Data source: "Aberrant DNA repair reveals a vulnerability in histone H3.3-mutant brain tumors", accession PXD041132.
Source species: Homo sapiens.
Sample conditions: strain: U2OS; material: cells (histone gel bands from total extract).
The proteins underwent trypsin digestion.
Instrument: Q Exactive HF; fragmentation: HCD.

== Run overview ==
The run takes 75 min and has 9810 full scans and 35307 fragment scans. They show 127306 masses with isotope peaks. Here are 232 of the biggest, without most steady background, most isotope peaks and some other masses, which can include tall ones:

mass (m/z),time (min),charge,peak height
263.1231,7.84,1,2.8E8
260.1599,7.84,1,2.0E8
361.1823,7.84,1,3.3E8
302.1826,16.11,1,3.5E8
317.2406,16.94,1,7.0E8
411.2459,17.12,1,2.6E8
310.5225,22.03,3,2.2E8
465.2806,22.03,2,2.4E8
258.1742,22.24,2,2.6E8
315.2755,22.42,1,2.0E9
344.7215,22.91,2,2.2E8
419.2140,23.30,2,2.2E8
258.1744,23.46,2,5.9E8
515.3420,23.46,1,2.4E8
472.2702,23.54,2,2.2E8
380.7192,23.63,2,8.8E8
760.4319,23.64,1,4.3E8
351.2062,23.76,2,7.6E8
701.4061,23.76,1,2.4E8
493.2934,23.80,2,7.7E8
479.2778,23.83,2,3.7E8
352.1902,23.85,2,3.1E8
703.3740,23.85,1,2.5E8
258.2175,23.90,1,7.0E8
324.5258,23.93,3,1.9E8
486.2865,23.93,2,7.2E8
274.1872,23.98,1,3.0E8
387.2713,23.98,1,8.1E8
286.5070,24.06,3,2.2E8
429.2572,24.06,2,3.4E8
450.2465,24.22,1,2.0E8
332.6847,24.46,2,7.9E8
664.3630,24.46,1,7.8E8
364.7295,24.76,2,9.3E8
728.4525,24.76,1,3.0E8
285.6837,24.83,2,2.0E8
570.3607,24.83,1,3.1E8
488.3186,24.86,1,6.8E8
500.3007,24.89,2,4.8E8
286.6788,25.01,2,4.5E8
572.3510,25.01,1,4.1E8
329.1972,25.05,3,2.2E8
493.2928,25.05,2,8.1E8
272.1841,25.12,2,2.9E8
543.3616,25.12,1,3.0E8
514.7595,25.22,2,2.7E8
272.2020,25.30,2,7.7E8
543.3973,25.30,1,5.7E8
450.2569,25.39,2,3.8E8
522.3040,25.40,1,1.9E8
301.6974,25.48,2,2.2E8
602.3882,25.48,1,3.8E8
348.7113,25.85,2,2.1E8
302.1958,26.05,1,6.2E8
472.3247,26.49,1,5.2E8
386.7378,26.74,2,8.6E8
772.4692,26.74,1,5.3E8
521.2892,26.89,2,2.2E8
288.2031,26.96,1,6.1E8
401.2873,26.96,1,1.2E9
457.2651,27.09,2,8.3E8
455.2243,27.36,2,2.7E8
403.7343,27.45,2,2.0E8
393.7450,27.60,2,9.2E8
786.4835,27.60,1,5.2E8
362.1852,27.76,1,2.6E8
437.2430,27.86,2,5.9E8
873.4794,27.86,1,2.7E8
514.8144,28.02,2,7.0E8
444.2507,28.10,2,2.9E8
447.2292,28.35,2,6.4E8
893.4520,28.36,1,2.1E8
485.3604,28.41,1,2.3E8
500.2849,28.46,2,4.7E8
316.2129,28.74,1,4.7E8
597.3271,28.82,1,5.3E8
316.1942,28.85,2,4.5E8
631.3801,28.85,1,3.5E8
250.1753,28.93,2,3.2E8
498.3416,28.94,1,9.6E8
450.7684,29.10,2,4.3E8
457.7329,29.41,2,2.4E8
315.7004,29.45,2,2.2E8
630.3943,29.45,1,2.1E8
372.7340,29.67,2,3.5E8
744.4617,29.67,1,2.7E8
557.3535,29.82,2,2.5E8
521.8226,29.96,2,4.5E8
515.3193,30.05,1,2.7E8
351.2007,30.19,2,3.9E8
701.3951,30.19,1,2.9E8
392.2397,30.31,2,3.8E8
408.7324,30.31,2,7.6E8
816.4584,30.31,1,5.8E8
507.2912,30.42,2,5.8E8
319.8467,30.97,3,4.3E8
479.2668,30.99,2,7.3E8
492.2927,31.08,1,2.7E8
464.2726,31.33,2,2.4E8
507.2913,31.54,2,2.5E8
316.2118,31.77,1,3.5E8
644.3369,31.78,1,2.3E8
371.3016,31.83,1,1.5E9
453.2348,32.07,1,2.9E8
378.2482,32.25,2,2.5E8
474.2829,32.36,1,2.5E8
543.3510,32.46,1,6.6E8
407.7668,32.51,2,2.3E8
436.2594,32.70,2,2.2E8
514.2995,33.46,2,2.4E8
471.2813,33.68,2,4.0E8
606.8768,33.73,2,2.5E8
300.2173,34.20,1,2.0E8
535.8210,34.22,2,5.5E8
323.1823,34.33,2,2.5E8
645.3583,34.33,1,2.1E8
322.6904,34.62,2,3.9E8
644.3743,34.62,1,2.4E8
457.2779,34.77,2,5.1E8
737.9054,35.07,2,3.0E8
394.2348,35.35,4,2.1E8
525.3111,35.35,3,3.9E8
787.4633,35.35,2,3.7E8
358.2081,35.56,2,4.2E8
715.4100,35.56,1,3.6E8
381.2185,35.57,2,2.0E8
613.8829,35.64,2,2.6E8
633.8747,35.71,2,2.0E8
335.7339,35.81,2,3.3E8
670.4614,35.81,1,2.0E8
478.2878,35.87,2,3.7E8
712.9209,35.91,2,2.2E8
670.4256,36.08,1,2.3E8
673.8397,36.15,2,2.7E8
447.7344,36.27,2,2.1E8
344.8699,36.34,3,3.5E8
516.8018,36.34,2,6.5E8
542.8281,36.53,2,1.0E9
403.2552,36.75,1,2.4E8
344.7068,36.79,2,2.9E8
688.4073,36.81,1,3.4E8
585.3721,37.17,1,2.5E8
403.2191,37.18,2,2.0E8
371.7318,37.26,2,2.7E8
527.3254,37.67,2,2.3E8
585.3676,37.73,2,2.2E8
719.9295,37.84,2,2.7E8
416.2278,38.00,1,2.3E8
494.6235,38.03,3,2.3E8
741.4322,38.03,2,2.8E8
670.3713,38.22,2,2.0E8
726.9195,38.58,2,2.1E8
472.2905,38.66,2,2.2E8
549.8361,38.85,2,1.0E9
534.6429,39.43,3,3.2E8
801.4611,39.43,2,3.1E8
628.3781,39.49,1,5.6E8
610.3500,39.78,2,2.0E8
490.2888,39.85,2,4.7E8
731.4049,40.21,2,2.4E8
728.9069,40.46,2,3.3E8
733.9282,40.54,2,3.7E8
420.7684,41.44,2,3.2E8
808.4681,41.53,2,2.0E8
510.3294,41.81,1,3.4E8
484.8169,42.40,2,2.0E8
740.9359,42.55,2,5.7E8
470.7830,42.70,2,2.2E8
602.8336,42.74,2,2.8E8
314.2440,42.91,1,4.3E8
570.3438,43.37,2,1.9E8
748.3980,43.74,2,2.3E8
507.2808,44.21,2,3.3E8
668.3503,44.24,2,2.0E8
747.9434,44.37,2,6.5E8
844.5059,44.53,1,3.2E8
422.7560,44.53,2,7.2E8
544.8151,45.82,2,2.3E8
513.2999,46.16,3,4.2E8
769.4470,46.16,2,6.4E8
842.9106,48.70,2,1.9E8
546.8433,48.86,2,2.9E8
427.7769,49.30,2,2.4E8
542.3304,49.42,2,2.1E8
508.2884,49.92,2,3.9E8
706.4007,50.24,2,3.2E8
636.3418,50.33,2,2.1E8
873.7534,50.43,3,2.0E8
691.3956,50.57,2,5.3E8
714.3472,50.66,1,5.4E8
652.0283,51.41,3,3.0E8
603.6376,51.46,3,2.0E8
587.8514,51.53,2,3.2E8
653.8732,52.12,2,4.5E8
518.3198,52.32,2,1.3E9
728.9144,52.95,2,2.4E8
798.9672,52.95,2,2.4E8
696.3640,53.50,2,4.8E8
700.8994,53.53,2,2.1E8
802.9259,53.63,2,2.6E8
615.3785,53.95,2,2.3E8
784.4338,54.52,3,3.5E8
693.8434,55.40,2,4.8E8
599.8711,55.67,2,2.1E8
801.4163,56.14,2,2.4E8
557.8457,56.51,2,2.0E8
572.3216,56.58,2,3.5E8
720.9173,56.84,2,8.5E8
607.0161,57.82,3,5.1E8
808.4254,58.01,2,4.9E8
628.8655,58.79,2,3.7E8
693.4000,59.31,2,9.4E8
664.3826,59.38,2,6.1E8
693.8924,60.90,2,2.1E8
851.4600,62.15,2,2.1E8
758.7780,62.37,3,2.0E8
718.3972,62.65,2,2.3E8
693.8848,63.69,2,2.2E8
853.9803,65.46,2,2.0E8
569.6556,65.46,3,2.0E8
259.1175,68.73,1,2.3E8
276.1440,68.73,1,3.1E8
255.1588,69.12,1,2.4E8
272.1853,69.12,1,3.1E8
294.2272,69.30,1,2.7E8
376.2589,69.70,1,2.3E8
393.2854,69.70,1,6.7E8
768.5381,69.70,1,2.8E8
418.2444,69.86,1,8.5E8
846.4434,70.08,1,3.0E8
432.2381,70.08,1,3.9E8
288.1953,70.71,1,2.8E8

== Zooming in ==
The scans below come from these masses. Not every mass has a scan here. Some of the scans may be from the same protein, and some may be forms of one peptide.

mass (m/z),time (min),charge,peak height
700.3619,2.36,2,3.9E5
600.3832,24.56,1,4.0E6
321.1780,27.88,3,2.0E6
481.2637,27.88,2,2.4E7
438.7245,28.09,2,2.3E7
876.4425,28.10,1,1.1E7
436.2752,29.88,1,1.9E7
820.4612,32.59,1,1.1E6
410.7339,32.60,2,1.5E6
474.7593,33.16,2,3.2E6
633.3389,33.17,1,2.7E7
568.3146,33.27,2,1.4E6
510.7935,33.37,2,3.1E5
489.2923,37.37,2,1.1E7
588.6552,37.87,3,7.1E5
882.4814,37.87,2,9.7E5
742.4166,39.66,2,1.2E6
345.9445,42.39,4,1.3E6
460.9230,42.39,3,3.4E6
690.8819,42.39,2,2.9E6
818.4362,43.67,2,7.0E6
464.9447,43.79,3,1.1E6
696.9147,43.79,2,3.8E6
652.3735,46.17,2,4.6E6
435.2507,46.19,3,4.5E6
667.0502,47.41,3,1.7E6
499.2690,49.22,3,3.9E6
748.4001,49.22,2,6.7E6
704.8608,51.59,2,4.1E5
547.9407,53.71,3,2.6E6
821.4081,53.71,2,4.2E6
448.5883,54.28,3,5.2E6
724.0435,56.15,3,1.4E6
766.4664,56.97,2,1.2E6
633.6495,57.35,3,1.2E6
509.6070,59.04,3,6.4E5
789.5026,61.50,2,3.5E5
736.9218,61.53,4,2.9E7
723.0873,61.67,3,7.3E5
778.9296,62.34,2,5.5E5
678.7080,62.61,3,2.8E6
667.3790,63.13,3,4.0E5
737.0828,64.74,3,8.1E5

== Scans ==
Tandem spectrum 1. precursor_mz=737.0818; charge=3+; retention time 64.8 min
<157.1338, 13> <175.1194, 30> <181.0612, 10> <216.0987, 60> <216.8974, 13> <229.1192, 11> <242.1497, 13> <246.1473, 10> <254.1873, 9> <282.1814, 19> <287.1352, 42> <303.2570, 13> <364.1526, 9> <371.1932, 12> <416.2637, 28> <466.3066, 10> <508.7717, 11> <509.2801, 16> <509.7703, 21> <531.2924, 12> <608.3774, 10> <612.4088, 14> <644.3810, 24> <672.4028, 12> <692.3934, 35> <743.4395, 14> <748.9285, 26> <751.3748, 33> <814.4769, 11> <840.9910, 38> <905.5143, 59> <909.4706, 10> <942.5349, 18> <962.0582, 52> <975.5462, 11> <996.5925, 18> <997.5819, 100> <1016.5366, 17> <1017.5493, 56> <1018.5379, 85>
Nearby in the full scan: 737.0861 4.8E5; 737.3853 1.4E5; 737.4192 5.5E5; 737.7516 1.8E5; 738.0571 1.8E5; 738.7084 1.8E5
Fragment annotation:
175.1194	y1
416.2637	y3
531.2924	y4
644.3810	y5
743.4395	y6
814.4769	y7
942.5349	y8
692.3934	y12^2
748.9285	y13^2
840.9910	y14^2
905.5143	y15^2
962.0582	y16^2
997.5819	y17^2
216.0987	b2
287.1352	b3
229.1192	int(LD)
242.1497	int(LQ)
Rank 1: SQALEK[+56.0262]LGRLDQAVLDLQR [good]
Protein: Protein unc-45 homolog A (UNC45A, Q9H3U1)

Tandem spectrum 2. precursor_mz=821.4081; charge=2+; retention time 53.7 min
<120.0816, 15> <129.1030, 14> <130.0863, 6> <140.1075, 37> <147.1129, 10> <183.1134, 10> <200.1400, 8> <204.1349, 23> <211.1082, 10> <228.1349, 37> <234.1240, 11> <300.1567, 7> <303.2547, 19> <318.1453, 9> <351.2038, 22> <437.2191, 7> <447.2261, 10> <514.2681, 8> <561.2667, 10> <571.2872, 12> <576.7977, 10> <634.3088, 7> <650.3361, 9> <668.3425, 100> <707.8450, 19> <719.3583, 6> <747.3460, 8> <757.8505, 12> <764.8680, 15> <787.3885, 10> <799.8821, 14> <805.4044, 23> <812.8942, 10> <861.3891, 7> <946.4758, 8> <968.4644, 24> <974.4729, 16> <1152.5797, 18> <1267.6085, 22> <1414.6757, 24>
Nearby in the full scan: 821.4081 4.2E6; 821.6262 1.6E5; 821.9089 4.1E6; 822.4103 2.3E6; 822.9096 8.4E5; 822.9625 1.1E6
Fragment annotation:
147.1129	y1
204.1349	y2
351.2038	y3
514.2681	y4
571.2872	y5
668.3425	y6
805.4044	y7
968.4644	y8
1152.5797	y9
576.7977	y9^2
1267.6085	y10
634.3088	y10^2
1414.6757	y11
707.8450	y11^2
764.8680	y12^2
228.1349	b2
974.4729	b7
129.1030	y1-H2O
130.0863	y1-NH3
211.1082	b2-NH3
200.1400	a2
946.4758	a7
812.8942	p-NH3^2
300.1567	int(DK[+56.0262])
318.1453	int(PGY)
447.2261	int(FDK[+56.0262])
561.2667	int(NFDK[+56.0262])
120.0816	imm(F)
Rank 1: INFDK[+56.0262]YHPGYFGK [good]
Protein: Large ribosomal subunit protein uL15 (RPL27A, P46776)

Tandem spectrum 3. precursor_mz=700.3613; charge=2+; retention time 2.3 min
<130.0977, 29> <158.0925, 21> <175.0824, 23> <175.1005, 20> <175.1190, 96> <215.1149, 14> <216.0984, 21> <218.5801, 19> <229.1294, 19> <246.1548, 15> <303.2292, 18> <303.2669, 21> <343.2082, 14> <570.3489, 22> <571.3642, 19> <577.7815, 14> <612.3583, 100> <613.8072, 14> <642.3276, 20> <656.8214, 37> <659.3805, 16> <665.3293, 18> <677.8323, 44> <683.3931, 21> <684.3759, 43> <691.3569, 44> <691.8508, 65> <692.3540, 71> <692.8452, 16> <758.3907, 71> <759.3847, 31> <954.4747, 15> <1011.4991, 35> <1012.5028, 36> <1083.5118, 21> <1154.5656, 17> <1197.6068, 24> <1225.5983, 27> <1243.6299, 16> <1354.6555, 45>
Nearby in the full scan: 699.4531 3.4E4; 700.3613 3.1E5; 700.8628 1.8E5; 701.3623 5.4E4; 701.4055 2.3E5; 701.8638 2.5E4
Fragment annotation: no ion series assigned
Rank 1: unassigned

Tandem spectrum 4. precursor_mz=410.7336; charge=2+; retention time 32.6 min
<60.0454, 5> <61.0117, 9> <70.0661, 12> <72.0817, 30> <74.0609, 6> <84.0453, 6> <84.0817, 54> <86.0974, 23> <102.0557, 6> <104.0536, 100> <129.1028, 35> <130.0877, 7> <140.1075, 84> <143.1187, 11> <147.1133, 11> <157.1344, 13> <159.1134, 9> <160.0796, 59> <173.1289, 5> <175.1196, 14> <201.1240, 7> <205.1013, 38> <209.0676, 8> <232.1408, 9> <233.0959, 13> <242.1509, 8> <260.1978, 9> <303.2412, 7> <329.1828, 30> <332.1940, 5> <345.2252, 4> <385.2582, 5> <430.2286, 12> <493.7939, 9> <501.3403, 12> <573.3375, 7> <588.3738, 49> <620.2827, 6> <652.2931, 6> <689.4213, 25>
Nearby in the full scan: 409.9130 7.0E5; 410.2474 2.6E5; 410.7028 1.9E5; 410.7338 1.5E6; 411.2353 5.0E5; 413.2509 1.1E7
Fragment annotation:
147.1133	y1
260.1978	y2
501.3403	y4
588.3738	y5
689.4213	y6
233.0959	b2
129.1028	y1-H2O
130.0877	y1-NH3
205.1013	a2
329.1828	int(SGK[+56.0262])
430.2286	int(TSGK[+56.0262])
60.0454	imm(S)
74.0609	imm(T)
84.0817	imm(K-NH3)
86.0974	imm(L/I)
104.0536	imm(M)
Rank 1: MTSGK[+56.0262]IK [good]
Protein: Protein disulfide-isomerase A3 (PDIA3, P30101)

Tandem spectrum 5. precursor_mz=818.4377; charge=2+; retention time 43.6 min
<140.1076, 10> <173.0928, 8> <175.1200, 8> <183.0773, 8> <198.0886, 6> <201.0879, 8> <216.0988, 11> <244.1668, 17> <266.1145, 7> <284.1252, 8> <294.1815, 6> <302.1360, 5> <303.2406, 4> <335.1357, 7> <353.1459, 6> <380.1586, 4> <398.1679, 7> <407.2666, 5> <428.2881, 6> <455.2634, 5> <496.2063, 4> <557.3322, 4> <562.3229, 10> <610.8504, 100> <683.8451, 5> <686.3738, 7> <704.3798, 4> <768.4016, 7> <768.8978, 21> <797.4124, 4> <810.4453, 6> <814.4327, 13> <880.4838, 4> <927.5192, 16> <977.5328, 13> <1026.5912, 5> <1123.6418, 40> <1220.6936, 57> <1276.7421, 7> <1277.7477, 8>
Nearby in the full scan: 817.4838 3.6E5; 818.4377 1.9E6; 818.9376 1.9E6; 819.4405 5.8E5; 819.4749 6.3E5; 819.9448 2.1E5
Fragment annotation:
244.1668	y2
428.2881	y3
557.3322	y4
686.3738	y5
814.4327	y6
927.5192	y7
1026.5912	y8
1123.6418	y9
562.3229	y9^2
1220.6936	y10
610.8504	y10^2
201.0879	b2
302.1360	b3
797.4124	y6-NH3
183.0773	b2-H2O
284.1252	b3-H2O
398.1679	b4-H2O
496.2063	b5-NH3
173.0928	a2
198.0886	int(TN-H2O)
216.0988	int(TN)
294.1815	int(PPV)
407.2666	int(PPVI)
Rank 1: EATNPPVIQEEK[+56.0262]PK [good]
Protein: Protein disulfide-isomerase A3 (PDIA3, P30101)

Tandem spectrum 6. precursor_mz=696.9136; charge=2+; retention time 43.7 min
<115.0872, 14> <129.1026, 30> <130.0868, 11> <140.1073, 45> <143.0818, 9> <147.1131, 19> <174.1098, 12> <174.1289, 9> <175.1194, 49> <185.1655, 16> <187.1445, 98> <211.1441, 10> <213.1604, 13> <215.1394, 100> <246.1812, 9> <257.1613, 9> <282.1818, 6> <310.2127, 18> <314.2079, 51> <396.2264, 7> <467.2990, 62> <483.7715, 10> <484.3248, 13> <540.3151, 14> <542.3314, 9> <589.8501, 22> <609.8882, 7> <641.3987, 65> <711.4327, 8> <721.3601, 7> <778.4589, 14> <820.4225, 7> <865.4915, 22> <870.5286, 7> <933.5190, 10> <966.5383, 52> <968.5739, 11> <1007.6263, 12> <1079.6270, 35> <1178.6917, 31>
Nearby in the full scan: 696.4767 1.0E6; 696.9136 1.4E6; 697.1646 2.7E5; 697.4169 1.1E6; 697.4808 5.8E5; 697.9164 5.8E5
Fragment annotation:
147.1131	y1
246.1812	y2
641.3987	y6
778.4589	y7
865.4915	y8
966.5383	y9
483.7715	y9^2
1079.6270	y10
540.3151	y10^2
1178.6917	y11
589.8501	y11^2
215.1394	b2
314.2079	b3
129.1026	y1-H2O
130.0868	y1-NH3
187.1445	a2
185.1655	int(IV-CO)
213.1604	int(IV)
396.2264	int(PGQI)
Rank 1: TIVITSHPGQIVK [firm]
Protein: DnaJ homolog subfamily A member 1 (DNAJA1, P31689)

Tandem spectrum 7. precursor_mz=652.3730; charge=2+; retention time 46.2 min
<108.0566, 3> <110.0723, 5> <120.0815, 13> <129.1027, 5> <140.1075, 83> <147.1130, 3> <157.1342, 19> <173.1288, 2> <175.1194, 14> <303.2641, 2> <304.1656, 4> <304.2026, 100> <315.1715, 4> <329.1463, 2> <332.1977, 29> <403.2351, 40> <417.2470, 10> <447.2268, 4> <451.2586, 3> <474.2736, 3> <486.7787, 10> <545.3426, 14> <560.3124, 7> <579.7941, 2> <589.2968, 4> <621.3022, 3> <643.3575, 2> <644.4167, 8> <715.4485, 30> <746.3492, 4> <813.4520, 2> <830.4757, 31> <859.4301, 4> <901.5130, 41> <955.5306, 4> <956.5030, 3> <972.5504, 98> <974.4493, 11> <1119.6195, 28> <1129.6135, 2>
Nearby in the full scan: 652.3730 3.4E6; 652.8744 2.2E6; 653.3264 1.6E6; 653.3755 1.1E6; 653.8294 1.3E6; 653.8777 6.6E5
Fragment annotation:
175.1194	y1
304.1656	y2
417.2470	y3
545.3426	y4
644.4167	y5
715.4485	y6
830.4757	y7
901.5130	y8
451.2586	y8^2
972.5504	y9
486.7787	y9^2
1119.6195	y10
560.3124	y10^2
332.1977	b2
403.2351	b3
474.2736	b4
589.2968	b5
813.4520	y7-NH3
955.5306	y9-NH3
315.1715	b2-NH3
157.1342	a1
304.2026	a2
329.1463	int(AADA)
120.0815	imm(F)
Rank 1: K[+56.0262]FAADAVKLER [good]
Protein: Transaldolase (TALDO1, P37837)

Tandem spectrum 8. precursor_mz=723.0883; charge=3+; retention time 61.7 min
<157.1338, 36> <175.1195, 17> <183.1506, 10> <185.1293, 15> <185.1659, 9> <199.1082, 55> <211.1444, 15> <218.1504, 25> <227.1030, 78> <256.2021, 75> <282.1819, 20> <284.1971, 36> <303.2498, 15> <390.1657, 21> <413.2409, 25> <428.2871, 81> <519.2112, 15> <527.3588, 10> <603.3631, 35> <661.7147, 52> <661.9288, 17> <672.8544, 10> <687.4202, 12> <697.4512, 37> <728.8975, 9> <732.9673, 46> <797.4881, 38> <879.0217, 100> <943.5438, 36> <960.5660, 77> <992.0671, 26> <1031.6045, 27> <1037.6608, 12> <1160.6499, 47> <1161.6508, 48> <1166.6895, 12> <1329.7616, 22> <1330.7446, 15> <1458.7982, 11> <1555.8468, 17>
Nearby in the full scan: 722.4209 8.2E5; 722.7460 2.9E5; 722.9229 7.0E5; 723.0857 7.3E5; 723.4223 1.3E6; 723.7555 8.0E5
Fragment annotation:
218.1504	y2
428.2871	y4
527.3588	y5
661.9288	y12^2
732.9673	y14^2
797.4881	y15^2
879.0217	y16^2
943.5438	y17^2
992.0671	y18^2
661.7147	y18^3
185.1293	b2
282.1819	b3
157.1338	a2
390.1657	int(PEY)
519.2112	int(PEYE)
Rank 1: LAPEYEAAATRLK[+56.0262]GIVPLAK [fair]
Protein: Protein disulfide-isomerase A3 (PDIA3, P30101), if the peptide is right

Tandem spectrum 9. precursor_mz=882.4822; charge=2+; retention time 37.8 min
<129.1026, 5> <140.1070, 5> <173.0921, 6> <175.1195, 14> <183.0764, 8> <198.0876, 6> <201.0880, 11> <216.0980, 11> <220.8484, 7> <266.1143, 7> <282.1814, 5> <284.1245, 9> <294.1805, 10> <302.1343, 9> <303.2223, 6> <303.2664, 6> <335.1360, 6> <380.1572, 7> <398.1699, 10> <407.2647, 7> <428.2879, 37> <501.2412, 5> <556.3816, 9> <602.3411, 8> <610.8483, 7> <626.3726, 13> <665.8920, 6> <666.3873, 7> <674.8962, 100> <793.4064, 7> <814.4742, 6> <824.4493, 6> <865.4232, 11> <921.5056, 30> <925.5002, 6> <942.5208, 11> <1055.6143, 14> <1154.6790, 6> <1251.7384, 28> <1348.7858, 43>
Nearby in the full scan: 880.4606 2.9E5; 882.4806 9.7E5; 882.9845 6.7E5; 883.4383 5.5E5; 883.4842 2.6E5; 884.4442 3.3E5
Compared with scan 5, this peptide measures about 128.09 Da heavier. Recurring here: that scan's b2 and b3. Shifted by that mass: scan 5's y3 to 556.3816 (y4 here), y5 to 814.4742 (y6 here), y6 to 942.5208 (y7 here), y7 to 1055.6143 (y8 here), y8 to 1154.6790 (y9 here).
Fragment annotation:
428.2879	y3
556.3816	y4
814.4742	y6
942.5208	y7
1055.6143	y8
1154.6790	y9
1251.7384	y10
626.3726	y10^2
1348.7858	y11
674.8962	y11^2
201.0880	b2
302.1343	b3
129.1026	y1-H2O
925.5002	y7-NH3
665.8920	y11-H2O^2
666.3873	y11-NH3^2
183.0764	b2-H2O
284.1245	b3-H2O
398.1699	b4-H2O
173.0921	a2
198.0876	int(TN-H2O)
216.0980	int(TN)
282.1814	int(PK[+56.0262])
294.1805	int(PPV)
407.2647	int(PPVI)
Rank 1: EATNPPVIQEEKPK[+56.0262]K [good]
Protein: Protein disulfide-isomerase A3 (PDIA3, P30101)

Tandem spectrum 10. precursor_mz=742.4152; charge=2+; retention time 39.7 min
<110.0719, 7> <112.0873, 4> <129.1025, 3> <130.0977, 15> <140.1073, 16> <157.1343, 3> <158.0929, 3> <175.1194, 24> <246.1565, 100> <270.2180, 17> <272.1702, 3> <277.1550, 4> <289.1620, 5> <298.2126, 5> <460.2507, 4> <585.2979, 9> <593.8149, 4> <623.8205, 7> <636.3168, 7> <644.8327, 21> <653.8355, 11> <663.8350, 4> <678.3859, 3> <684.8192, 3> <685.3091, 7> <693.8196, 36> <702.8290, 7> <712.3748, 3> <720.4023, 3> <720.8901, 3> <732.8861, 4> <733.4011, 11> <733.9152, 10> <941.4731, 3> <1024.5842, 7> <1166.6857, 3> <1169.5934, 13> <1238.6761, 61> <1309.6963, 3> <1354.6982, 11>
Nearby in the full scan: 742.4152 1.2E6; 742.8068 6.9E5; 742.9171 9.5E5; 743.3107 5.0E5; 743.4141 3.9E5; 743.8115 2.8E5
Fragment annotation:
175.1194	y1
246.1565	y2
460.2507	y4
593.8149	y11^2
298.2126	b2
1024.5842	b9
1238.6761	b11
1309.6963	b12
158.0929	y1-NH3
1169.5934	y11-NH3
585.2979	y11-NH3^2
157.1343	a1
270.2180	a2
733.4011	p-H2O^2
112.0873	imm(R-NH3)
Rank 1: K[+56.0262]IPGRVSTEVDAR [tentative]
Protein: Transaldolase (TALDO1, P37837), if the peptide is right

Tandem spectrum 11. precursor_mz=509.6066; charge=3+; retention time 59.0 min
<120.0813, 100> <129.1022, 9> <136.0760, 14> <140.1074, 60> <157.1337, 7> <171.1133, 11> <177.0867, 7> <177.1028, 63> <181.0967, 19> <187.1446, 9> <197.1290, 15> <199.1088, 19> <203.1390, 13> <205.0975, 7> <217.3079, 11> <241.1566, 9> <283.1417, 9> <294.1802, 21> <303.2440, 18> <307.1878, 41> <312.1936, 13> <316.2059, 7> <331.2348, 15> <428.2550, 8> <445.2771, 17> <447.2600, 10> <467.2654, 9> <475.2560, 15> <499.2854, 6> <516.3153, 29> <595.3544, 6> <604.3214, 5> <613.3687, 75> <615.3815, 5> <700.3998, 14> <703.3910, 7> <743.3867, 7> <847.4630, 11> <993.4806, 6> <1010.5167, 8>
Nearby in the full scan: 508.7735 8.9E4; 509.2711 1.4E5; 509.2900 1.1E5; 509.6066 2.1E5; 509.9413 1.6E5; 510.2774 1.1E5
Fragment annotation:
331.2348	y2
445.2771	y3
516.3153	y4
613.3687	y5
307.1878	y5^2
700.3998	y6
847.4630	y7
205.0975	b2
129.1022	y1-H2O
428.2550	y3-NH3
499.2854	y4-NH3
604.3214	y10-NH3^2
177.1028	a2
171.1133	int(PT-CO)
181.0967	int(PT-H2O)
199.1088	int(PT)
283.1417	int(PAN)
294.1802	int(PTI-H2O)
312.1936	int(PTI)
467.2654	int(PANK[+56.0262])
475.2560	int(PTIY)
120.0813	imm(F)
136.0760	imm(Y)
Rank 1: GFPTIYFSPANK[+56.0262]K isolated at M+1 [tentative]; GFPTIYFSPANKK[+56.0262] isolated at M+1 [speculative]
Localization is not certain.
Protein: Protein disulfide-isomerase A3 (PDIA3, P30101), if the peptide is right

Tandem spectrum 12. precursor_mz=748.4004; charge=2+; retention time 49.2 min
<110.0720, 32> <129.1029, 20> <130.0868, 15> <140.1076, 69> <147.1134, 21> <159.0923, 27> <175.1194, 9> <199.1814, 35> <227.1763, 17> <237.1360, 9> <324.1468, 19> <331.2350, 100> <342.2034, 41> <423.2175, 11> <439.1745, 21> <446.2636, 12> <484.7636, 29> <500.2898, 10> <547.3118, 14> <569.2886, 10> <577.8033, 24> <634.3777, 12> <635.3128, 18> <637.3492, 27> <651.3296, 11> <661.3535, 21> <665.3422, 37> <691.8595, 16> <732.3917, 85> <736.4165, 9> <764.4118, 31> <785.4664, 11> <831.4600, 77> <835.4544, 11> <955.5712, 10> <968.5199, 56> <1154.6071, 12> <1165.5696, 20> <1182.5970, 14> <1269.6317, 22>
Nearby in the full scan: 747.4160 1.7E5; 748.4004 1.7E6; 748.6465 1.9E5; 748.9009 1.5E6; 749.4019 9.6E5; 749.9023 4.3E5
Fragment annotation:
147.1134	y1
331.2350	y2
446.2636	y3
547.3118	y4
661.3535	y5
732.3917	y6
831.4600	y7
968.5199	y8
484.7636	y8^2
1154.6071	y9
577.8033	y9^2
1269.6317	y10
635.3128	y10^2
691.8595	y11^2
227.1763	b2
342.2034	b3
665.3422	b5
764.4118	b6
835.4544	b7
1165.5696	b10
129.1029	y1-H2O
130.0868	y1-NH3
569.2886	y9-NH3^2
199.1814	a2
637.3492	a5
736.4165	a6
237.1360	int(HV)
324.1468	int(WH)
423.2175	int(WHV)
439.1745	int(DWH)
110.0720	imm(H)
159.0923	imm(W)
Rank 1: ILDWHVANTDK[+56.0262]K [good]
Protein: Transaldolase (TALDO1, P37837)

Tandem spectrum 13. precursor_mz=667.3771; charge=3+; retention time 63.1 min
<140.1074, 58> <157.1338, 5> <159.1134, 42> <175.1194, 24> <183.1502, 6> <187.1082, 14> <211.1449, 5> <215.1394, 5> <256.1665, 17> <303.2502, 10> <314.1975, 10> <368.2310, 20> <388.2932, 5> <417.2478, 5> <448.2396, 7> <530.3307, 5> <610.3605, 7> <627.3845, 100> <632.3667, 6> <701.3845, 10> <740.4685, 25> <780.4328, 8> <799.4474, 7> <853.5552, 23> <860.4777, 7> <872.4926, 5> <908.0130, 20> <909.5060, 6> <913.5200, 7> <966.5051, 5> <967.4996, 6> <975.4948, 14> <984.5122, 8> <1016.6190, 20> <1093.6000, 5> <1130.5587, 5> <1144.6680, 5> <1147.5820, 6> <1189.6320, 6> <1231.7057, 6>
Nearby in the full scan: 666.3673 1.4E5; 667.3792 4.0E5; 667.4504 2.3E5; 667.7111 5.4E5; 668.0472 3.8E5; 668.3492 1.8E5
Fragment annotation:
175.1194	y1
417.2478	y3
530.3307	y4
627.3845	y5
314.1975	y5^2
740.4685	y6
853.5552	y7
1016.6190	y8
1144.6680	y10
1231.7057	y11
256.1665	b2
984.5122	b10
1147.5820	b11
913.5200	b17^2
610.3605	y5-NH3
448.2396	b9-H2O^2
966.5051	b10-H2O
967.4996	b10-NH3
1130.5587	b11-NH3
183.1502	int(IP-CO)
211.1449	int(IP)
Rank 1: AK[+56.0262]NGTGK[+56.0262]SGAYLIPLLER [good]
Protein: Probable ATP-dependent RNA helicase DDX6 (DDX6, P26196)

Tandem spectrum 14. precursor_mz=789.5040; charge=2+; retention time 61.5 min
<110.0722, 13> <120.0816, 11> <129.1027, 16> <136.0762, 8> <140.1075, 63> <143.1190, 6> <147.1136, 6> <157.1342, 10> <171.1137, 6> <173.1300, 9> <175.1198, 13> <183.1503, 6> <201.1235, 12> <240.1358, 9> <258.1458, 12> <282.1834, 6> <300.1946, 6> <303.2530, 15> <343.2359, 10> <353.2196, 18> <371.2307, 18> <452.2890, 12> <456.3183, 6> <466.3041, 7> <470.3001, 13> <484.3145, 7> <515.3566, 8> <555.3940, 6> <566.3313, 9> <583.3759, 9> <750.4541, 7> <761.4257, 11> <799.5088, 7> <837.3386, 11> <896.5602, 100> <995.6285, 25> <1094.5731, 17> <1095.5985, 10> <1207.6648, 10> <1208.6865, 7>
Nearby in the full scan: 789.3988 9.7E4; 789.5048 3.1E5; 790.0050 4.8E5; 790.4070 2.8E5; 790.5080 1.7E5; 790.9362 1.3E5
Fragment annotation:
147.1136	y1
515.3566	y3
799.5088	y7
896.5602	y8
995.6285	y9
171.1137	b2
371.2307	b4
484.3145	b5
129.1027	y1-H2O
353.2196	b4-H2O
466.3041	b5-H2O
143.1190	a2
343.2359	a4
456.3183	a5
240.1358	int(GLS-H2O)
258.1458	int(GLS)
282.1834	int(SLV-H2O)
300.1946	int(SLV)
566.3313	int(PGGGIK[+56.0262])
Rank 1: LGLSLVVPGGGIK[+56.0262]K[+56.0262]K [good]
Protein: Gamma-soluble NSF attachment protein (NAPG, Q99747)

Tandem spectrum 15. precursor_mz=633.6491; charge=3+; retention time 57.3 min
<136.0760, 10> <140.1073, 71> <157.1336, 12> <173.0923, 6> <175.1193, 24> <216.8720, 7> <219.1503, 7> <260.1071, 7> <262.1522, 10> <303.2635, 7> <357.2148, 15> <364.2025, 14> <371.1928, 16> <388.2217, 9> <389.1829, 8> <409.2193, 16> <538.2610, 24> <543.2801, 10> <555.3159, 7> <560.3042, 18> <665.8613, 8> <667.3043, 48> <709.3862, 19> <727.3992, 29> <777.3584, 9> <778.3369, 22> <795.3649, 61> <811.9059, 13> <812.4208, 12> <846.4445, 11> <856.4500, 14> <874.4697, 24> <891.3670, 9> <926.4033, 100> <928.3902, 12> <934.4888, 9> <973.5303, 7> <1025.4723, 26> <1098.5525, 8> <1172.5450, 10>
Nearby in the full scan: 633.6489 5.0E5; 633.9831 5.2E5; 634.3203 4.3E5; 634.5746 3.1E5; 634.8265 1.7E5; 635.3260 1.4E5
Fragment annotation:
175.1193	y1
262.1522	y2
409.2193	y3
538.2610	y4
667.3043	y5
795.3649	y6
926.4033	y7
1025.4723	y8
1172.5450	y9
173.0923	b2
357.2148	b3
543.2801	b5
727.3992	b6
364.2025	b6^2
874.4697	b7
973.5303	b8
777.3584	y6-H2O
778.3369	y6-NH3
389.1829	y6-H2O^2
709.3862	b6-H2O
856.4500	b7-H2O
260.1071	int(MQ)
371.1928	int(K[+56.0262]GE)
555.3159	int(K[+56.0262]GEK[+56.0262])
560.3042	int(EK[+56.0262]FV)
Rank 1: TAK[+56.0262]GEK[+56.0262]FVMQEEFSR [good]
Protein: Protein disulfide-isomerase A3 (PDIA3, P30101)

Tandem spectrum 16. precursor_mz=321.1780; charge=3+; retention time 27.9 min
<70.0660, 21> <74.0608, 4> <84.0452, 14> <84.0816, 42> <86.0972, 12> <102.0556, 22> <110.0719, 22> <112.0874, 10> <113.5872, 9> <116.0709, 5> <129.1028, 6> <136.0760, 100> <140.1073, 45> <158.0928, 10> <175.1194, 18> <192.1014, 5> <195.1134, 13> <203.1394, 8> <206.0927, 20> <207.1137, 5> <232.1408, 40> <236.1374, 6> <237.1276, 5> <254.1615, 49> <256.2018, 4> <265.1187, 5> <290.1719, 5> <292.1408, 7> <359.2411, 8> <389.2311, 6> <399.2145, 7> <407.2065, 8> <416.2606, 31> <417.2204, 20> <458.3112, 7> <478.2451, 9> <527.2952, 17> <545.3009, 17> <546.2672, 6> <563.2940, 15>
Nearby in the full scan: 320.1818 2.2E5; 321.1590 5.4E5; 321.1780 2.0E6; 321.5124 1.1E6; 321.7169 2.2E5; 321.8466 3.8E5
Fragment annotation:
175.1194	y1
232.1408	y2
416.2606	y3
545.3009	y4
254.1615	b2
417.2204	b3
546.2672	b4
158.0928	y1-NH3
527.2952	y4-H2O
399.2145	b3-H2O
265.1187	b4-NH3^2
389.2311	a3
70.0660	imm(P)
84.0452	imm(E-H2O)
102.0556	imm(E)
112.0874	imm(R-NH3)
136.0760	imm(Y)
Rank 1: RPYEK[+56.0262]GR [good]
Protein: DnaJ homolog subfamily A member 1 (DNAJA1, P31689)

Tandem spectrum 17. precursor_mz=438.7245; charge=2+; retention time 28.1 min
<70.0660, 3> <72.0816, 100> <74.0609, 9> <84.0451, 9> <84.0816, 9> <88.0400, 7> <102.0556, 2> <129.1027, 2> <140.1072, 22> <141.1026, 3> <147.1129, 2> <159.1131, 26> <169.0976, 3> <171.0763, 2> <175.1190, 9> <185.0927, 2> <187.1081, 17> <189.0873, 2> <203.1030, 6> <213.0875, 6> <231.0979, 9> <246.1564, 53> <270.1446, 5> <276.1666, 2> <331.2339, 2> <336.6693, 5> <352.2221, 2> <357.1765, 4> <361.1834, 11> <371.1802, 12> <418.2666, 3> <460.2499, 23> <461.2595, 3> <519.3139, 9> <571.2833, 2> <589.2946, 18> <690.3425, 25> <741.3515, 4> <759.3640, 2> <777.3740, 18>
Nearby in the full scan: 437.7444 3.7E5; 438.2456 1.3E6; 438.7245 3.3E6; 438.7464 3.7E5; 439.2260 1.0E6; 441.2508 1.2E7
Fragment annotation:
175.1190	y1
246.1564	y2
361.1834	y3
460.2499	y4
589.2946	y5
690.3425	y6
777.3740	y7
187.1081	b2
571.2833	y5-H2O
336.6693	y6-H2O^2
759.3640	y7-H2O
169.0976	b2-H2O
270.1446	b3-H2O
159.1131	a2
171.0763	int(ST-H2O)
189.0873	int(ST)
203.1030	int(TE-CO)
213.0875	int(TE-H2O)
231.0979	int(TE)
72.0816	imm(V)
74.0609	imm(T)
84.0451	imm(E-H2O)
88.0400	imm(D)
102.0556	imm(E)
Rank 1: VSTEVDAR [firm]
Protein: Transaldolase (TALDO1, P37837)

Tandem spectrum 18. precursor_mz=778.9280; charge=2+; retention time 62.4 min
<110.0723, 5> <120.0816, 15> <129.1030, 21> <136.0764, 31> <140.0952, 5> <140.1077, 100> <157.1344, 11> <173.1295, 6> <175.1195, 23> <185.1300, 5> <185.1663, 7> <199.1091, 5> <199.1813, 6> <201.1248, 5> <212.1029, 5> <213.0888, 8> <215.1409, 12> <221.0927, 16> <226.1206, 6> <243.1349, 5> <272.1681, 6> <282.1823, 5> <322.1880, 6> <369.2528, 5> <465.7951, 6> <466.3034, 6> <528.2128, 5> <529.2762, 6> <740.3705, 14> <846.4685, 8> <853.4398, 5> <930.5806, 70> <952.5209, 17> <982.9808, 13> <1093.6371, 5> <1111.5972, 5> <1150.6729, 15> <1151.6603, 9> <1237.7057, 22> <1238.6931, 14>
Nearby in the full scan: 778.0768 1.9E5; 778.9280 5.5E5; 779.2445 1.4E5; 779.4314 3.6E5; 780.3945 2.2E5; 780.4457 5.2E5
Fragment annotation:
175.1195	y1
322.1880	y2
930.5806	y7
465.7951	y7^2
1093.6371	y8
1150.6729	y9
1237.7057	y10
221.0927	b2
120.0816	imm(F)
136.0764	imm(Y)
Rank 1: YGVSGYPTLK[+56.0262]IFR [good]
Protein: Protein disulfide-isomerase A3 (PDIA3, P30101)

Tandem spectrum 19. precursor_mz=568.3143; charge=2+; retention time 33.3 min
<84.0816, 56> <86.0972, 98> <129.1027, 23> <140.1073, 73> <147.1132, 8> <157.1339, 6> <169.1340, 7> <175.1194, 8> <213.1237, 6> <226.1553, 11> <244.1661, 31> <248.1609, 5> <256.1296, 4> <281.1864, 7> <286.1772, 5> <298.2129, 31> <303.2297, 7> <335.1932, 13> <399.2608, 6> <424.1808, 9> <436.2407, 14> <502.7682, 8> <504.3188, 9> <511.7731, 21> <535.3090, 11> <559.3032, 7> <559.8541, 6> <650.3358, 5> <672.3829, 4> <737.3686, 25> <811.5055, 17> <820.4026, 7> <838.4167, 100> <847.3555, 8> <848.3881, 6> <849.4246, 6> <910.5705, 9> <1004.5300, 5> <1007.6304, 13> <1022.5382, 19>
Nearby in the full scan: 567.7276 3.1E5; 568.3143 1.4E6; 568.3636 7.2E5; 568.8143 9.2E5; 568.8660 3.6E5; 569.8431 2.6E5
Fragment annotation:
147.1132	y1
248.1609	y2
335.1932	y3
436.2407	y4
535.3090	y5
650.3358	y6
737.3686	y7
838.4167	y8
1022.5382	y9
511.7731	y9^2
298.2129	b2
399.2608	b3
129.1027	y1-H2O
820.4026	y8-H2O
1004.5300	y9-H2O
502.7682	y9-H2O^2
281.1864	b2-NH3
286.1772	int(K[+56.0262]T)
84.0816	imm(K-NH3)
86.0972	imm(L/I)
Rank 1: IK[+56.0262]TSDVTSTK [good]
Protein: Probable ATP-dependent RNA helicase DDX6 (DDX6, P26196)

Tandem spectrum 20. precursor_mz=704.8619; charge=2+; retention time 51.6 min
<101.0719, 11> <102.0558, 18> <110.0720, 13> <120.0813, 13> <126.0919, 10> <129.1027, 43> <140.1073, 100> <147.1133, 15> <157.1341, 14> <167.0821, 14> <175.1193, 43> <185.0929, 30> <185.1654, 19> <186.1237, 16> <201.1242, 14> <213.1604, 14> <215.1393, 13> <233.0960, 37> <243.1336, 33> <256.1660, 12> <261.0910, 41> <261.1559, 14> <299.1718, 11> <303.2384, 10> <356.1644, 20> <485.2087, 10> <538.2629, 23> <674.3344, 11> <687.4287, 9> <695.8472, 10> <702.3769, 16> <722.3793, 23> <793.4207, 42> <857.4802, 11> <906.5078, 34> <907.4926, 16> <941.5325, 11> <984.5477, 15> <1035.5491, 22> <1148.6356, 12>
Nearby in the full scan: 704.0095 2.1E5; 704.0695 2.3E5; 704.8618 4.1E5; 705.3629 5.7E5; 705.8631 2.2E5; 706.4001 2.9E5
Fragment annotation:
147.1133	y1
261.1559	y2
538.2629	y4
722.3793	y5
793.4207	y6
906.5078	y7
1035.5491	y8
1148.6356	y9
261.0910	b2
129.1027	y1-H2O
356.1644	b3-H2O
485.2087	b4-H2O
102.0558	a1
233.0960	a2
Rank 1: EMLELAK[+56.0262]NYNK [good]
Protein: 26S proteasome non-ATPase regulatory subunit 14 (PSMD14, O00487)

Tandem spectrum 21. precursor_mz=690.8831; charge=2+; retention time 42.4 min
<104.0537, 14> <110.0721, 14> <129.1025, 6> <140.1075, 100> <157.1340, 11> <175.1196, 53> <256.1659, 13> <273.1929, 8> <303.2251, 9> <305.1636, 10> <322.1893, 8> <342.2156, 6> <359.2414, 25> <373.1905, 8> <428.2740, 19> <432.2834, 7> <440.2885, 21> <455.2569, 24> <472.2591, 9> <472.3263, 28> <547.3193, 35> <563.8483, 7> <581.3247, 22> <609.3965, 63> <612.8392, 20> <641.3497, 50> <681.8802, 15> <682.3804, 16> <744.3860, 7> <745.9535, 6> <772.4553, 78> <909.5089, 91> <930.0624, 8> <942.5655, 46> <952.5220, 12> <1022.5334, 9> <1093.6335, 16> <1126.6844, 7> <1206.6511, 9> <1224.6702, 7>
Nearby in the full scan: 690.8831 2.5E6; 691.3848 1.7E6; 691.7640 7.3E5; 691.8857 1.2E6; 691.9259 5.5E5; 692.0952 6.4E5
Fragment annotation:
175.1196	y1
359.2414	y2
472.3263	y3
772.4553	y5
909.5089	y6
455.2569	y6^2
1093.6335	y7
547.3193	y7^2
1224.6702	y8
612.8392	y8^2
641.3497	y9^2
472.2591	b4
305.1636	b5^2
1022.5334	b8
1206.6511	b9
342.2156	y2-NH3
129.1025	a2
681.8802	p-H2O^2
322.1893	int(K[+56.0262]H)
373.1905	int(GMK[+56.0262])
104.0537	imm(M)
110.0721	imm(H)
682.3804	p-H2O^2 M+1
Rank 1: VGMK[+56.0262]HYHLK[+56.0262]R [good]
Protein: Large ribosomal subunit protein uL15 (RPL27A, P46776)

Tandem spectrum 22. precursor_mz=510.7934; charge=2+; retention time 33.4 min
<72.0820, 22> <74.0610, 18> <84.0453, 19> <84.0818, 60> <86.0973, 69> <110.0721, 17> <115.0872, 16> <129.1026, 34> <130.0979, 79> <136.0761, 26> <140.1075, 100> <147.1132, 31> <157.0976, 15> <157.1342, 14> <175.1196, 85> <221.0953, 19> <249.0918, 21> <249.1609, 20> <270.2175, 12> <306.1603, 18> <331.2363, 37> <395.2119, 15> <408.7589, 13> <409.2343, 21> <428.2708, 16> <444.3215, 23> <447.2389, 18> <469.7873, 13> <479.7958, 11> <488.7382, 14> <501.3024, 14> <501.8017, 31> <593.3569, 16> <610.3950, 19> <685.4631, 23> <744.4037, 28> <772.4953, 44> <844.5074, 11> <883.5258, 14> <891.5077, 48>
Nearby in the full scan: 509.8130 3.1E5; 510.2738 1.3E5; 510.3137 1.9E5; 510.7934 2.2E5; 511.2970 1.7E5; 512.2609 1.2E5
Fragment annotation:
147.1132	y1
331.2363	y2
444.3215	y3
685.4631	y5
772.4953	y6
249.0918	b2
129.1026	y1-H2O
428.2708	y7-H2O^2
221.0953	a2
74.0610	imm(T)
84.0818	imm(K-NH3)
86.0973	imm(L/I)
Rank 1: M[+15.9949]TSGK[+56.0262]IK[+56.0262]K [good]
Protein: Protein disulfide-isomerase A3 (PDIA3, P30101)

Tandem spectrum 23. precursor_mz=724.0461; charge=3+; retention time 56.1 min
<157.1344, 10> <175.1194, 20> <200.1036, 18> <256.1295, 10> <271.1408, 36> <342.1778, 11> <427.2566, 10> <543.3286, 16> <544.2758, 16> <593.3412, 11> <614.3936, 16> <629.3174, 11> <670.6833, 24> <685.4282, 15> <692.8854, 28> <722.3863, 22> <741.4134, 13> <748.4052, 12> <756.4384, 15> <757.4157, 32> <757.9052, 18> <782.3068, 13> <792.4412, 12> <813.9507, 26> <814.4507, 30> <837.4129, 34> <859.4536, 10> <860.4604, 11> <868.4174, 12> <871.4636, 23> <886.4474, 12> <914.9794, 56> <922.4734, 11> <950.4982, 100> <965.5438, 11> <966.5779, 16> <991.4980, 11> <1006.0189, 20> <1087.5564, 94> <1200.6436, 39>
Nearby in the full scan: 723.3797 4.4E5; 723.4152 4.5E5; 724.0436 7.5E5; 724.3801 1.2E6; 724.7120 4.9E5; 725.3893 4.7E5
Fragment annotation:
175.1194	y1
593.3412	y4
722.3863	y5
837.4129	y6
950.4982	y7
1087.5564	y8
1200.6436	y9
692.8854	y10^2
813.9507	y12^2
871.4636	y13^2
914.9794	y14^2
271.1408	b3
342.1778	b4
748.4052	y11-H2O^2
1006.0189	y16-NH3^2
200.1036	int(AQ)
427.2566	int(LEK[+56.0262])
814.4507	y12^2 M+1
Rank 1: AAQASDLEK[+56.0262]IHLDEK[+56.0262]SFR [good]
Protein: Transaldolase (TALDO1, P37837)

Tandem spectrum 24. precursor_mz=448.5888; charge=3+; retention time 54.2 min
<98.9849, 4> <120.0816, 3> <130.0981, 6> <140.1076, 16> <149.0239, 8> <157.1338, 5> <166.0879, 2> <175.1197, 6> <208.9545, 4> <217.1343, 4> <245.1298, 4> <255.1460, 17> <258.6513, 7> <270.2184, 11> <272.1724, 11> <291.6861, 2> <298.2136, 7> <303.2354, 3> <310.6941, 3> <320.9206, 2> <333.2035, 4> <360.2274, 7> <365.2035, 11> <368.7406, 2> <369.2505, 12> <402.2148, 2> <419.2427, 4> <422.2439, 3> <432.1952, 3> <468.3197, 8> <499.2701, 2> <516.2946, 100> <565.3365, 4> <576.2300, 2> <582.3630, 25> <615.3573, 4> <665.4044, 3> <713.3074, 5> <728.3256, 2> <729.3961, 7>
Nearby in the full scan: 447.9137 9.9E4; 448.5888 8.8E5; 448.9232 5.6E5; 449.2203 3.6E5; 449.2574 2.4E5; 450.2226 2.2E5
Fragment annotation:
175.1197	y1
272.1724	y2
419.2427	y3
516.2946	y4
258.6513	y4^2
615.3573	y5
298.2136	b2
369.2505	b3
468.3197	b4
582.3630	b5
291.6861	b5^2
729.3961	b6
365.2035	b6^2
255.1460	y2-NH3
402.2148	y3-NH3
499.2701	y4-NH3
565.3365	b5-NH3
665.4044	b6-CH4SO
157.1338	a1
270.2184	a2
217.1343	int(PF-CO)
245.1298	int(PF)
432.1952	int(AVNM[+15.9949])
120.0816	imm(F)
Rank 1: [+56.0262]-KLAVNM[+15.9949]VPFPR [tentative]; K[+56.0262]LAVNM[+15.9949]VPFPR [tentative]
Localization is not certain.
Protein: Tubulin beta chain (TUBB, P07437) (or a close relative)

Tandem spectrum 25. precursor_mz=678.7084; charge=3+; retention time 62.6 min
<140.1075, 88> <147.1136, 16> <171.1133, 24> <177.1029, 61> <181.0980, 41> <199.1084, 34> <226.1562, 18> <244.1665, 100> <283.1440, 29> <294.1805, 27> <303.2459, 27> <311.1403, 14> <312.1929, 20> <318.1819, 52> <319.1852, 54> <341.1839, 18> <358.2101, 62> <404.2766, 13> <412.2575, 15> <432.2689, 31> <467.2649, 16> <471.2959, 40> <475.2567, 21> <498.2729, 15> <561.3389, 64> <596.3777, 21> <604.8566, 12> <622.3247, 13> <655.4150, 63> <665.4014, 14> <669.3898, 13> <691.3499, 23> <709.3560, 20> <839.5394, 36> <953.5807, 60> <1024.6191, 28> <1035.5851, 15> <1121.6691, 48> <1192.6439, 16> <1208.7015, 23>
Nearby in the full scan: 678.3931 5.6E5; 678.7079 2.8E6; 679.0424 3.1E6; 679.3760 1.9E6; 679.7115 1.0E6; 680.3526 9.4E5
Fragment annotation:
147.1136	y1
244.1665	y2
358.2101	y3
471.2959	y4
655.4150	y5
839.5394	y6
953.5807	y7
1024.6191	y8
1121.6691	y9
561.3389	y9^2
1208.7015	y10
604.8566	y10^2
226.1562	y2-H2O
341.1839	y3-NH3
669.3898	y11-H2O^2
498.2729	b5-H2O
177.1029	a2
171.1133	int(PT-CO)
181.0980	int(PT-H2O)
199.1084	int(PT)
283.1440	int(YF-CO)
294.1805	int(PTI-H2O)
311.1403	int(YF)
312.1929	int(PTI)
412.2575	int(K[+56.0262]LN)
467.2649	int(PANK[+56.0262])
475.2567	int(PTIY)
596.3777	int(NK[+56.0262]K[+56.0262]L)
622.3247	int(PTIYF)
709.3560	int(PTIYFS)
Rank 1: GFPTIYFSPANK[+56.0262]K[+56.0262]LNPK [good]
Protein: Protein disulfide-isomerase A3 (PDIA3, P30101)

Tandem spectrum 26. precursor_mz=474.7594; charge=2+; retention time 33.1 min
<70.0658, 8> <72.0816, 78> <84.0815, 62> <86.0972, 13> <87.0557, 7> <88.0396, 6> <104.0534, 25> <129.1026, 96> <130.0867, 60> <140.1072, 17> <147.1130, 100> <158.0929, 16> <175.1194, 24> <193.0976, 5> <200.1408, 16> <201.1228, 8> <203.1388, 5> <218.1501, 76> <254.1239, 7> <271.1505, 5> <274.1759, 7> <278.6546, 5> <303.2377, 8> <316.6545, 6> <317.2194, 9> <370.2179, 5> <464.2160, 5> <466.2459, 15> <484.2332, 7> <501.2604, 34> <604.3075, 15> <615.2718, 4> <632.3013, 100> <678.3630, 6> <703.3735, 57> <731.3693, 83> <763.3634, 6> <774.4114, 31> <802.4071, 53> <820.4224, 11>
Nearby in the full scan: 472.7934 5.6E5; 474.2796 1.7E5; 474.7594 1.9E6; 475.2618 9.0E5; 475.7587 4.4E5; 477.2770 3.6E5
Fragment annotation:
147.1130	y1
218.1501	y2
317.2194	y3
678.3630	y6
271.1505	b2
370.2179	b3
501.2604	b4
632.3013	b5
316.6545	b5^2
731.3693	b6
802.4071	b7
129.1026	y1-H2O
130.0867	y1-NH3
200.1408	y2-H2O
201.1228	y2-NH3
254.1239	b2-NH3
484.2332	b4-NH3
615.2718	b5-NH3
87.0557	a1
604.3075	a5
703.3735	a6
774.4114	a7
466.2459	p-NH3^2
72.0816	imm(V)
84.0815	imm(K-NH3)
104.0534	imm(M)
Rank 1: NRVMMVAK [firm]
Protein: Protein disulfide-isomerase A3 (PDIA3, P30101)

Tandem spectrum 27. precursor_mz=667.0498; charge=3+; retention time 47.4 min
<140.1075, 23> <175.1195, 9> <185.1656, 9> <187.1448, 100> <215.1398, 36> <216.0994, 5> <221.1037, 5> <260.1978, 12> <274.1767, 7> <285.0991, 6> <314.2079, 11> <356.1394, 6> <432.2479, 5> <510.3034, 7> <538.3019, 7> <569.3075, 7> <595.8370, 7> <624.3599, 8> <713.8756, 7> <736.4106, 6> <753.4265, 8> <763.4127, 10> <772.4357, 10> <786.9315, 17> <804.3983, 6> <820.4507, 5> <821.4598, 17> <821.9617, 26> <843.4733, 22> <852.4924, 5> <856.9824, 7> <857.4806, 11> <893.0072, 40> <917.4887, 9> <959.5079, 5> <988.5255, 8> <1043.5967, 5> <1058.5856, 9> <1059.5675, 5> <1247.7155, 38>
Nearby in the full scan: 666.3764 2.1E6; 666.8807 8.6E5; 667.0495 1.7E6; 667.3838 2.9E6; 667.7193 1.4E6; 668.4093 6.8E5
Compared with scan 6, the neutral mass is about 606.31 Da heavier. Shared peaks include that scan's b2 and b3. Moved by the same mass, divided by the ion's charge: scan 6's y1 to 753.4265 (y6 here), y2 to 852.4924 (y7 here), y6 to 1247.7155 (y11 here), y9^2 to 786.9315 (y14^2 here), y10^2 to 843.4733 (y15^2 here).
Fragment annotation:
260.1978	y2
432.2479	y4
569.3075	y5
753.4265	y6
852.4924	y7
1247.7155	y11
624.3599	y11^2
736.4106	y13^2
786.9315	y14^2
843.4733	y15^2
893.0072	y16^2
215.1398	b2
314.2079	b3
187.1448	a2
Rank 1: TIVITSHPGQIVK[+56.0262]HGDIK [good]
Protein: DnaJ homolog subfamily A member 1 (DNAJA1, P31689)

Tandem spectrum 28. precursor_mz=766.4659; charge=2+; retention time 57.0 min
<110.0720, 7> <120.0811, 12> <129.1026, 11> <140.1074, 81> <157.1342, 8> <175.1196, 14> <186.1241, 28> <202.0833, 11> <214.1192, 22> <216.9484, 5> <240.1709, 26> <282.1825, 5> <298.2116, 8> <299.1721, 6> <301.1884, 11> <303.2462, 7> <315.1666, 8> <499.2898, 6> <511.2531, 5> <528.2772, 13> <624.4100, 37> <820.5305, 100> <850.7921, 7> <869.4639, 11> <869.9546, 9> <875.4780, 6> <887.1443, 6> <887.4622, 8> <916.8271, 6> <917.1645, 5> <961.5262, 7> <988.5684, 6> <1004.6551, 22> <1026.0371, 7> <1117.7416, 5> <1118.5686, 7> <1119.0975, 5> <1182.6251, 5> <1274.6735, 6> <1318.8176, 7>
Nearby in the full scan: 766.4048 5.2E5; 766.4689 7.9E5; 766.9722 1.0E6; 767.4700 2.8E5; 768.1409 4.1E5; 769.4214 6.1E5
Fragment annotation:
301.1884	y3
624.4100	y6
820.5305	y8
1004.6551	y9
1117.7416	y10
1318.8176	y12
214.1192	b2
528.2772	b5
129.1026	y1-H2O
511.2531	b5-NH3
186.1241	a2
202.0833	int(SN)
282.1825	int(K[+56.0262]P)
298.2116	int(LK[+56.0262])
315.1666	int(SNL)
499.2898	int(SNLK[+56.0262])
Rank 1: NVSNLK[+56.0262]PVPLIGPK [tentative]
Protein: Saccharopine dehydrogenase-like oxidoreductase (SCCPDH, Q8NBX0), if the peptide is right

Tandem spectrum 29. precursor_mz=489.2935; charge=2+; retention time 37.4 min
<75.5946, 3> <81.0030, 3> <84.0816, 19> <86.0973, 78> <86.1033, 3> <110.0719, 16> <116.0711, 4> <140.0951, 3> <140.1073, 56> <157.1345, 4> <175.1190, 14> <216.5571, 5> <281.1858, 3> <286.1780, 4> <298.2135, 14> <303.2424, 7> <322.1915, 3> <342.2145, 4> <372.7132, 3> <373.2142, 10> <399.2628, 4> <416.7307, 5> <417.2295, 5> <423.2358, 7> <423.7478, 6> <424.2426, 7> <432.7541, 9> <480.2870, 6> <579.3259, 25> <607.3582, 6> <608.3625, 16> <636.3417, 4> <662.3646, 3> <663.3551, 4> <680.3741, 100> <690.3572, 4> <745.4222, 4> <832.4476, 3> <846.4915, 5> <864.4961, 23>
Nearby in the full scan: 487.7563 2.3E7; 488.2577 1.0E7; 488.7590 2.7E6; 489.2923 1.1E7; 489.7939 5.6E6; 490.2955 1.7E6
Fragment annotation:
175.1190	y1
579.3259	y4
680.3741	y5
864.4961	y6
432.7541	y6^2
298.2135	b2
399.2628	b3
342.2145	y2-NH3
662.3646	y5-H2O
846.4915	y6-H2O
423.7478	y6-H2O^2
424.2426	y6-NH3^2
281.1858	b2-NH3
480.2870	p-H2O^2
286.1780	int(K[+56.0262]T)
86.0973	imm(L/I)
Rank 1: IK[+56.0262]TGYK[+56.0262]R [good]
Protein: Non-selective voltage-gated ion channel VDAC1 (VDAC1, P21796)

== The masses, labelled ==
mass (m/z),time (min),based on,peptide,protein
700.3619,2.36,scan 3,unlabelled,-
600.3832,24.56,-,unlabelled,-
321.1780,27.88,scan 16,RPYEK[+56.0262]GR,DNAJA1
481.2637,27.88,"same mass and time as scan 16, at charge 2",RPYEK[+56.0262]GR,DNAJA1
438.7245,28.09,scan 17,VSTEVDAR,TALDO1
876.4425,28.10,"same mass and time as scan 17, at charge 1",VSTEVDAR,TALDO1
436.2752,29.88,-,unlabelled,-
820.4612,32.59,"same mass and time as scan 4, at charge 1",MTSGK[+56.0262]IK,PDIA3
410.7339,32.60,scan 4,MTSGK[+56.0262]IK,PDIA3
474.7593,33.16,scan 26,NRVMMVAK,PDIA3
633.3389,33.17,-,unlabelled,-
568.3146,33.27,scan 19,IK[+56.0262]TSDVTSTK,DDX6
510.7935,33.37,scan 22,M[+15.9949]TSGK[+56.0262]IK[+56.0262]K,PDIA3
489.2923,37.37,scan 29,IK[+56.0262]TGYK[+56.0262]R,VDAC1
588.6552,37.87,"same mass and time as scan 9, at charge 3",EATNPPVIQEEKPK[+56.0262]K,PDIA3
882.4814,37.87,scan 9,EATNPPVIQEEKPK[+56.0262]K,PDIA3
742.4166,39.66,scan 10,K[+56.0262]IPGRVSTEVDAR (only a guess),"TALDO1, if the peptide is right"
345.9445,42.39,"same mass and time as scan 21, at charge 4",VGMK[+56.0262]HYHLK[+56.0262]R,RPL27A
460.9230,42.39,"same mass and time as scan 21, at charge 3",VGMK[+56.0262]HYHLK[+56.0262]R,RPL27A
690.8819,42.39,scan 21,VGMK[+56.0262]HYHLK[+56.0262]R,RPL27A
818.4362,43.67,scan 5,EATNPPVIQEEK[+56.0262]PK,PDIA3
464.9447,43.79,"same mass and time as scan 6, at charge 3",TIVITSHPGQIVK,DNAJA1
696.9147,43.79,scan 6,TIVITSHPGQIVK,DNAJA1
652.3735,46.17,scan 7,K[+56.0262]FAADAVKLER,TALDO1
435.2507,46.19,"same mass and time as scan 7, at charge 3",K[+56.0262]FAADAVKLER,TALDO1
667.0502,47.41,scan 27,TIVITSHPGQIVK[+56.0262]HGDIK,DNAJA1
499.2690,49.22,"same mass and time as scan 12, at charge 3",ILDWHVANTDK[+56.0262]K,TALDO1
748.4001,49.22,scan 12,ILDWHVANTDK[+56.0262]K,TALDO1
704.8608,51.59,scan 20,EMLELAK[+56.0262]NYNK,PSMD14
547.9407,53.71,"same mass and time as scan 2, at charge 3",INFDK[+56.0262]YHPGYFGK,RPL27A
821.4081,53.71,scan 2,INFDK[+56.0262]YHPGYFGK,RPL27A
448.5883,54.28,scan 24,[+56.0262]-KLAVNM[+15.9949]VPFPR (site uncertain),TUBB (or a close relative)
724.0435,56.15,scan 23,AAQASDLEK[+56.0262]IHLDEK[+56.0262]SFR,TALDO1
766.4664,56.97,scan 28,NVSNLK[+56.0262]PVPLIGPK (only a guess),"SCCPDH, if the peptide is right"
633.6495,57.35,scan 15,TAK[+56.0262]GEK[+56.0262]FVMQEEFSR,PDIA3
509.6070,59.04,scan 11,GFPTIYFSPANK[+56.0262]K isolated at M+1 (uncertain),"PDIA3, if the peptide is right"
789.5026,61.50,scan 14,LGLSLVVPGGGIK[+56.0262]K[+56.0262]K,NAPG
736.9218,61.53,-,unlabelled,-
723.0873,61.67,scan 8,LAPEYEAAATRLK[+56.0262]GIVPLAK (uncertain),"PDIA3, if the peptide is right"
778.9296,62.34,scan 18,YGVSGYPTLK[+56.0262]IFR,PDIA3
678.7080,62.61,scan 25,GFPTIYFSPANK[+56.0262]K[+56.0262]LNPK,PDIA3
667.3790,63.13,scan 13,AK[+56.0262]NGTGK[+56.0262]SGAYLIPLLER,DDX6
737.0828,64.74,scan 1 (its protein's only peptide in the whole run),SQALEK[+56.0262]LGRLDQAVLDLQR,UNC45A (rests on one peptide)

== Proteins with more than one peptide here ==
- Scans 2 and 21: 2 peptides of Large ribosomal subunit protein uL15 (RPL27A, P46776). These scans cover residues 43-65 of its 148 residues.
- Scans 4, 5, 9, 15, 18, 22, 25 and 26: 8 peptides of Protein disulfide-isomerase A3 (PDIA3, P30101). These scans cover residues 95-107, 227-234, 281-288, 330-344, 449-465 and 483-497 of its 505 residues. Scans 8 and 11 may belong here too.
- Scans 6, 16 and 27: 3 peptides of DnaJ homolog subfamily A member 1 (DNAJA1, P31689). These scans cover residues 284-301 and 313-319 of its 397 residues.
- Scans 7, 12, 17 and 23: 4 peptides of Transaldolase (TALDO1, P37837). These scans cover residues 103-110, 193-204, 278-295 and 314-324 of its 337 residues. Scan 10 may belong here too.
- Scans 13 and 19: 2 peptides of Probable ATP-dependent RNA helicase DDX6 (DDX6, P26196). These scans cover residues 85-94 and 140-157 of its 483 residues.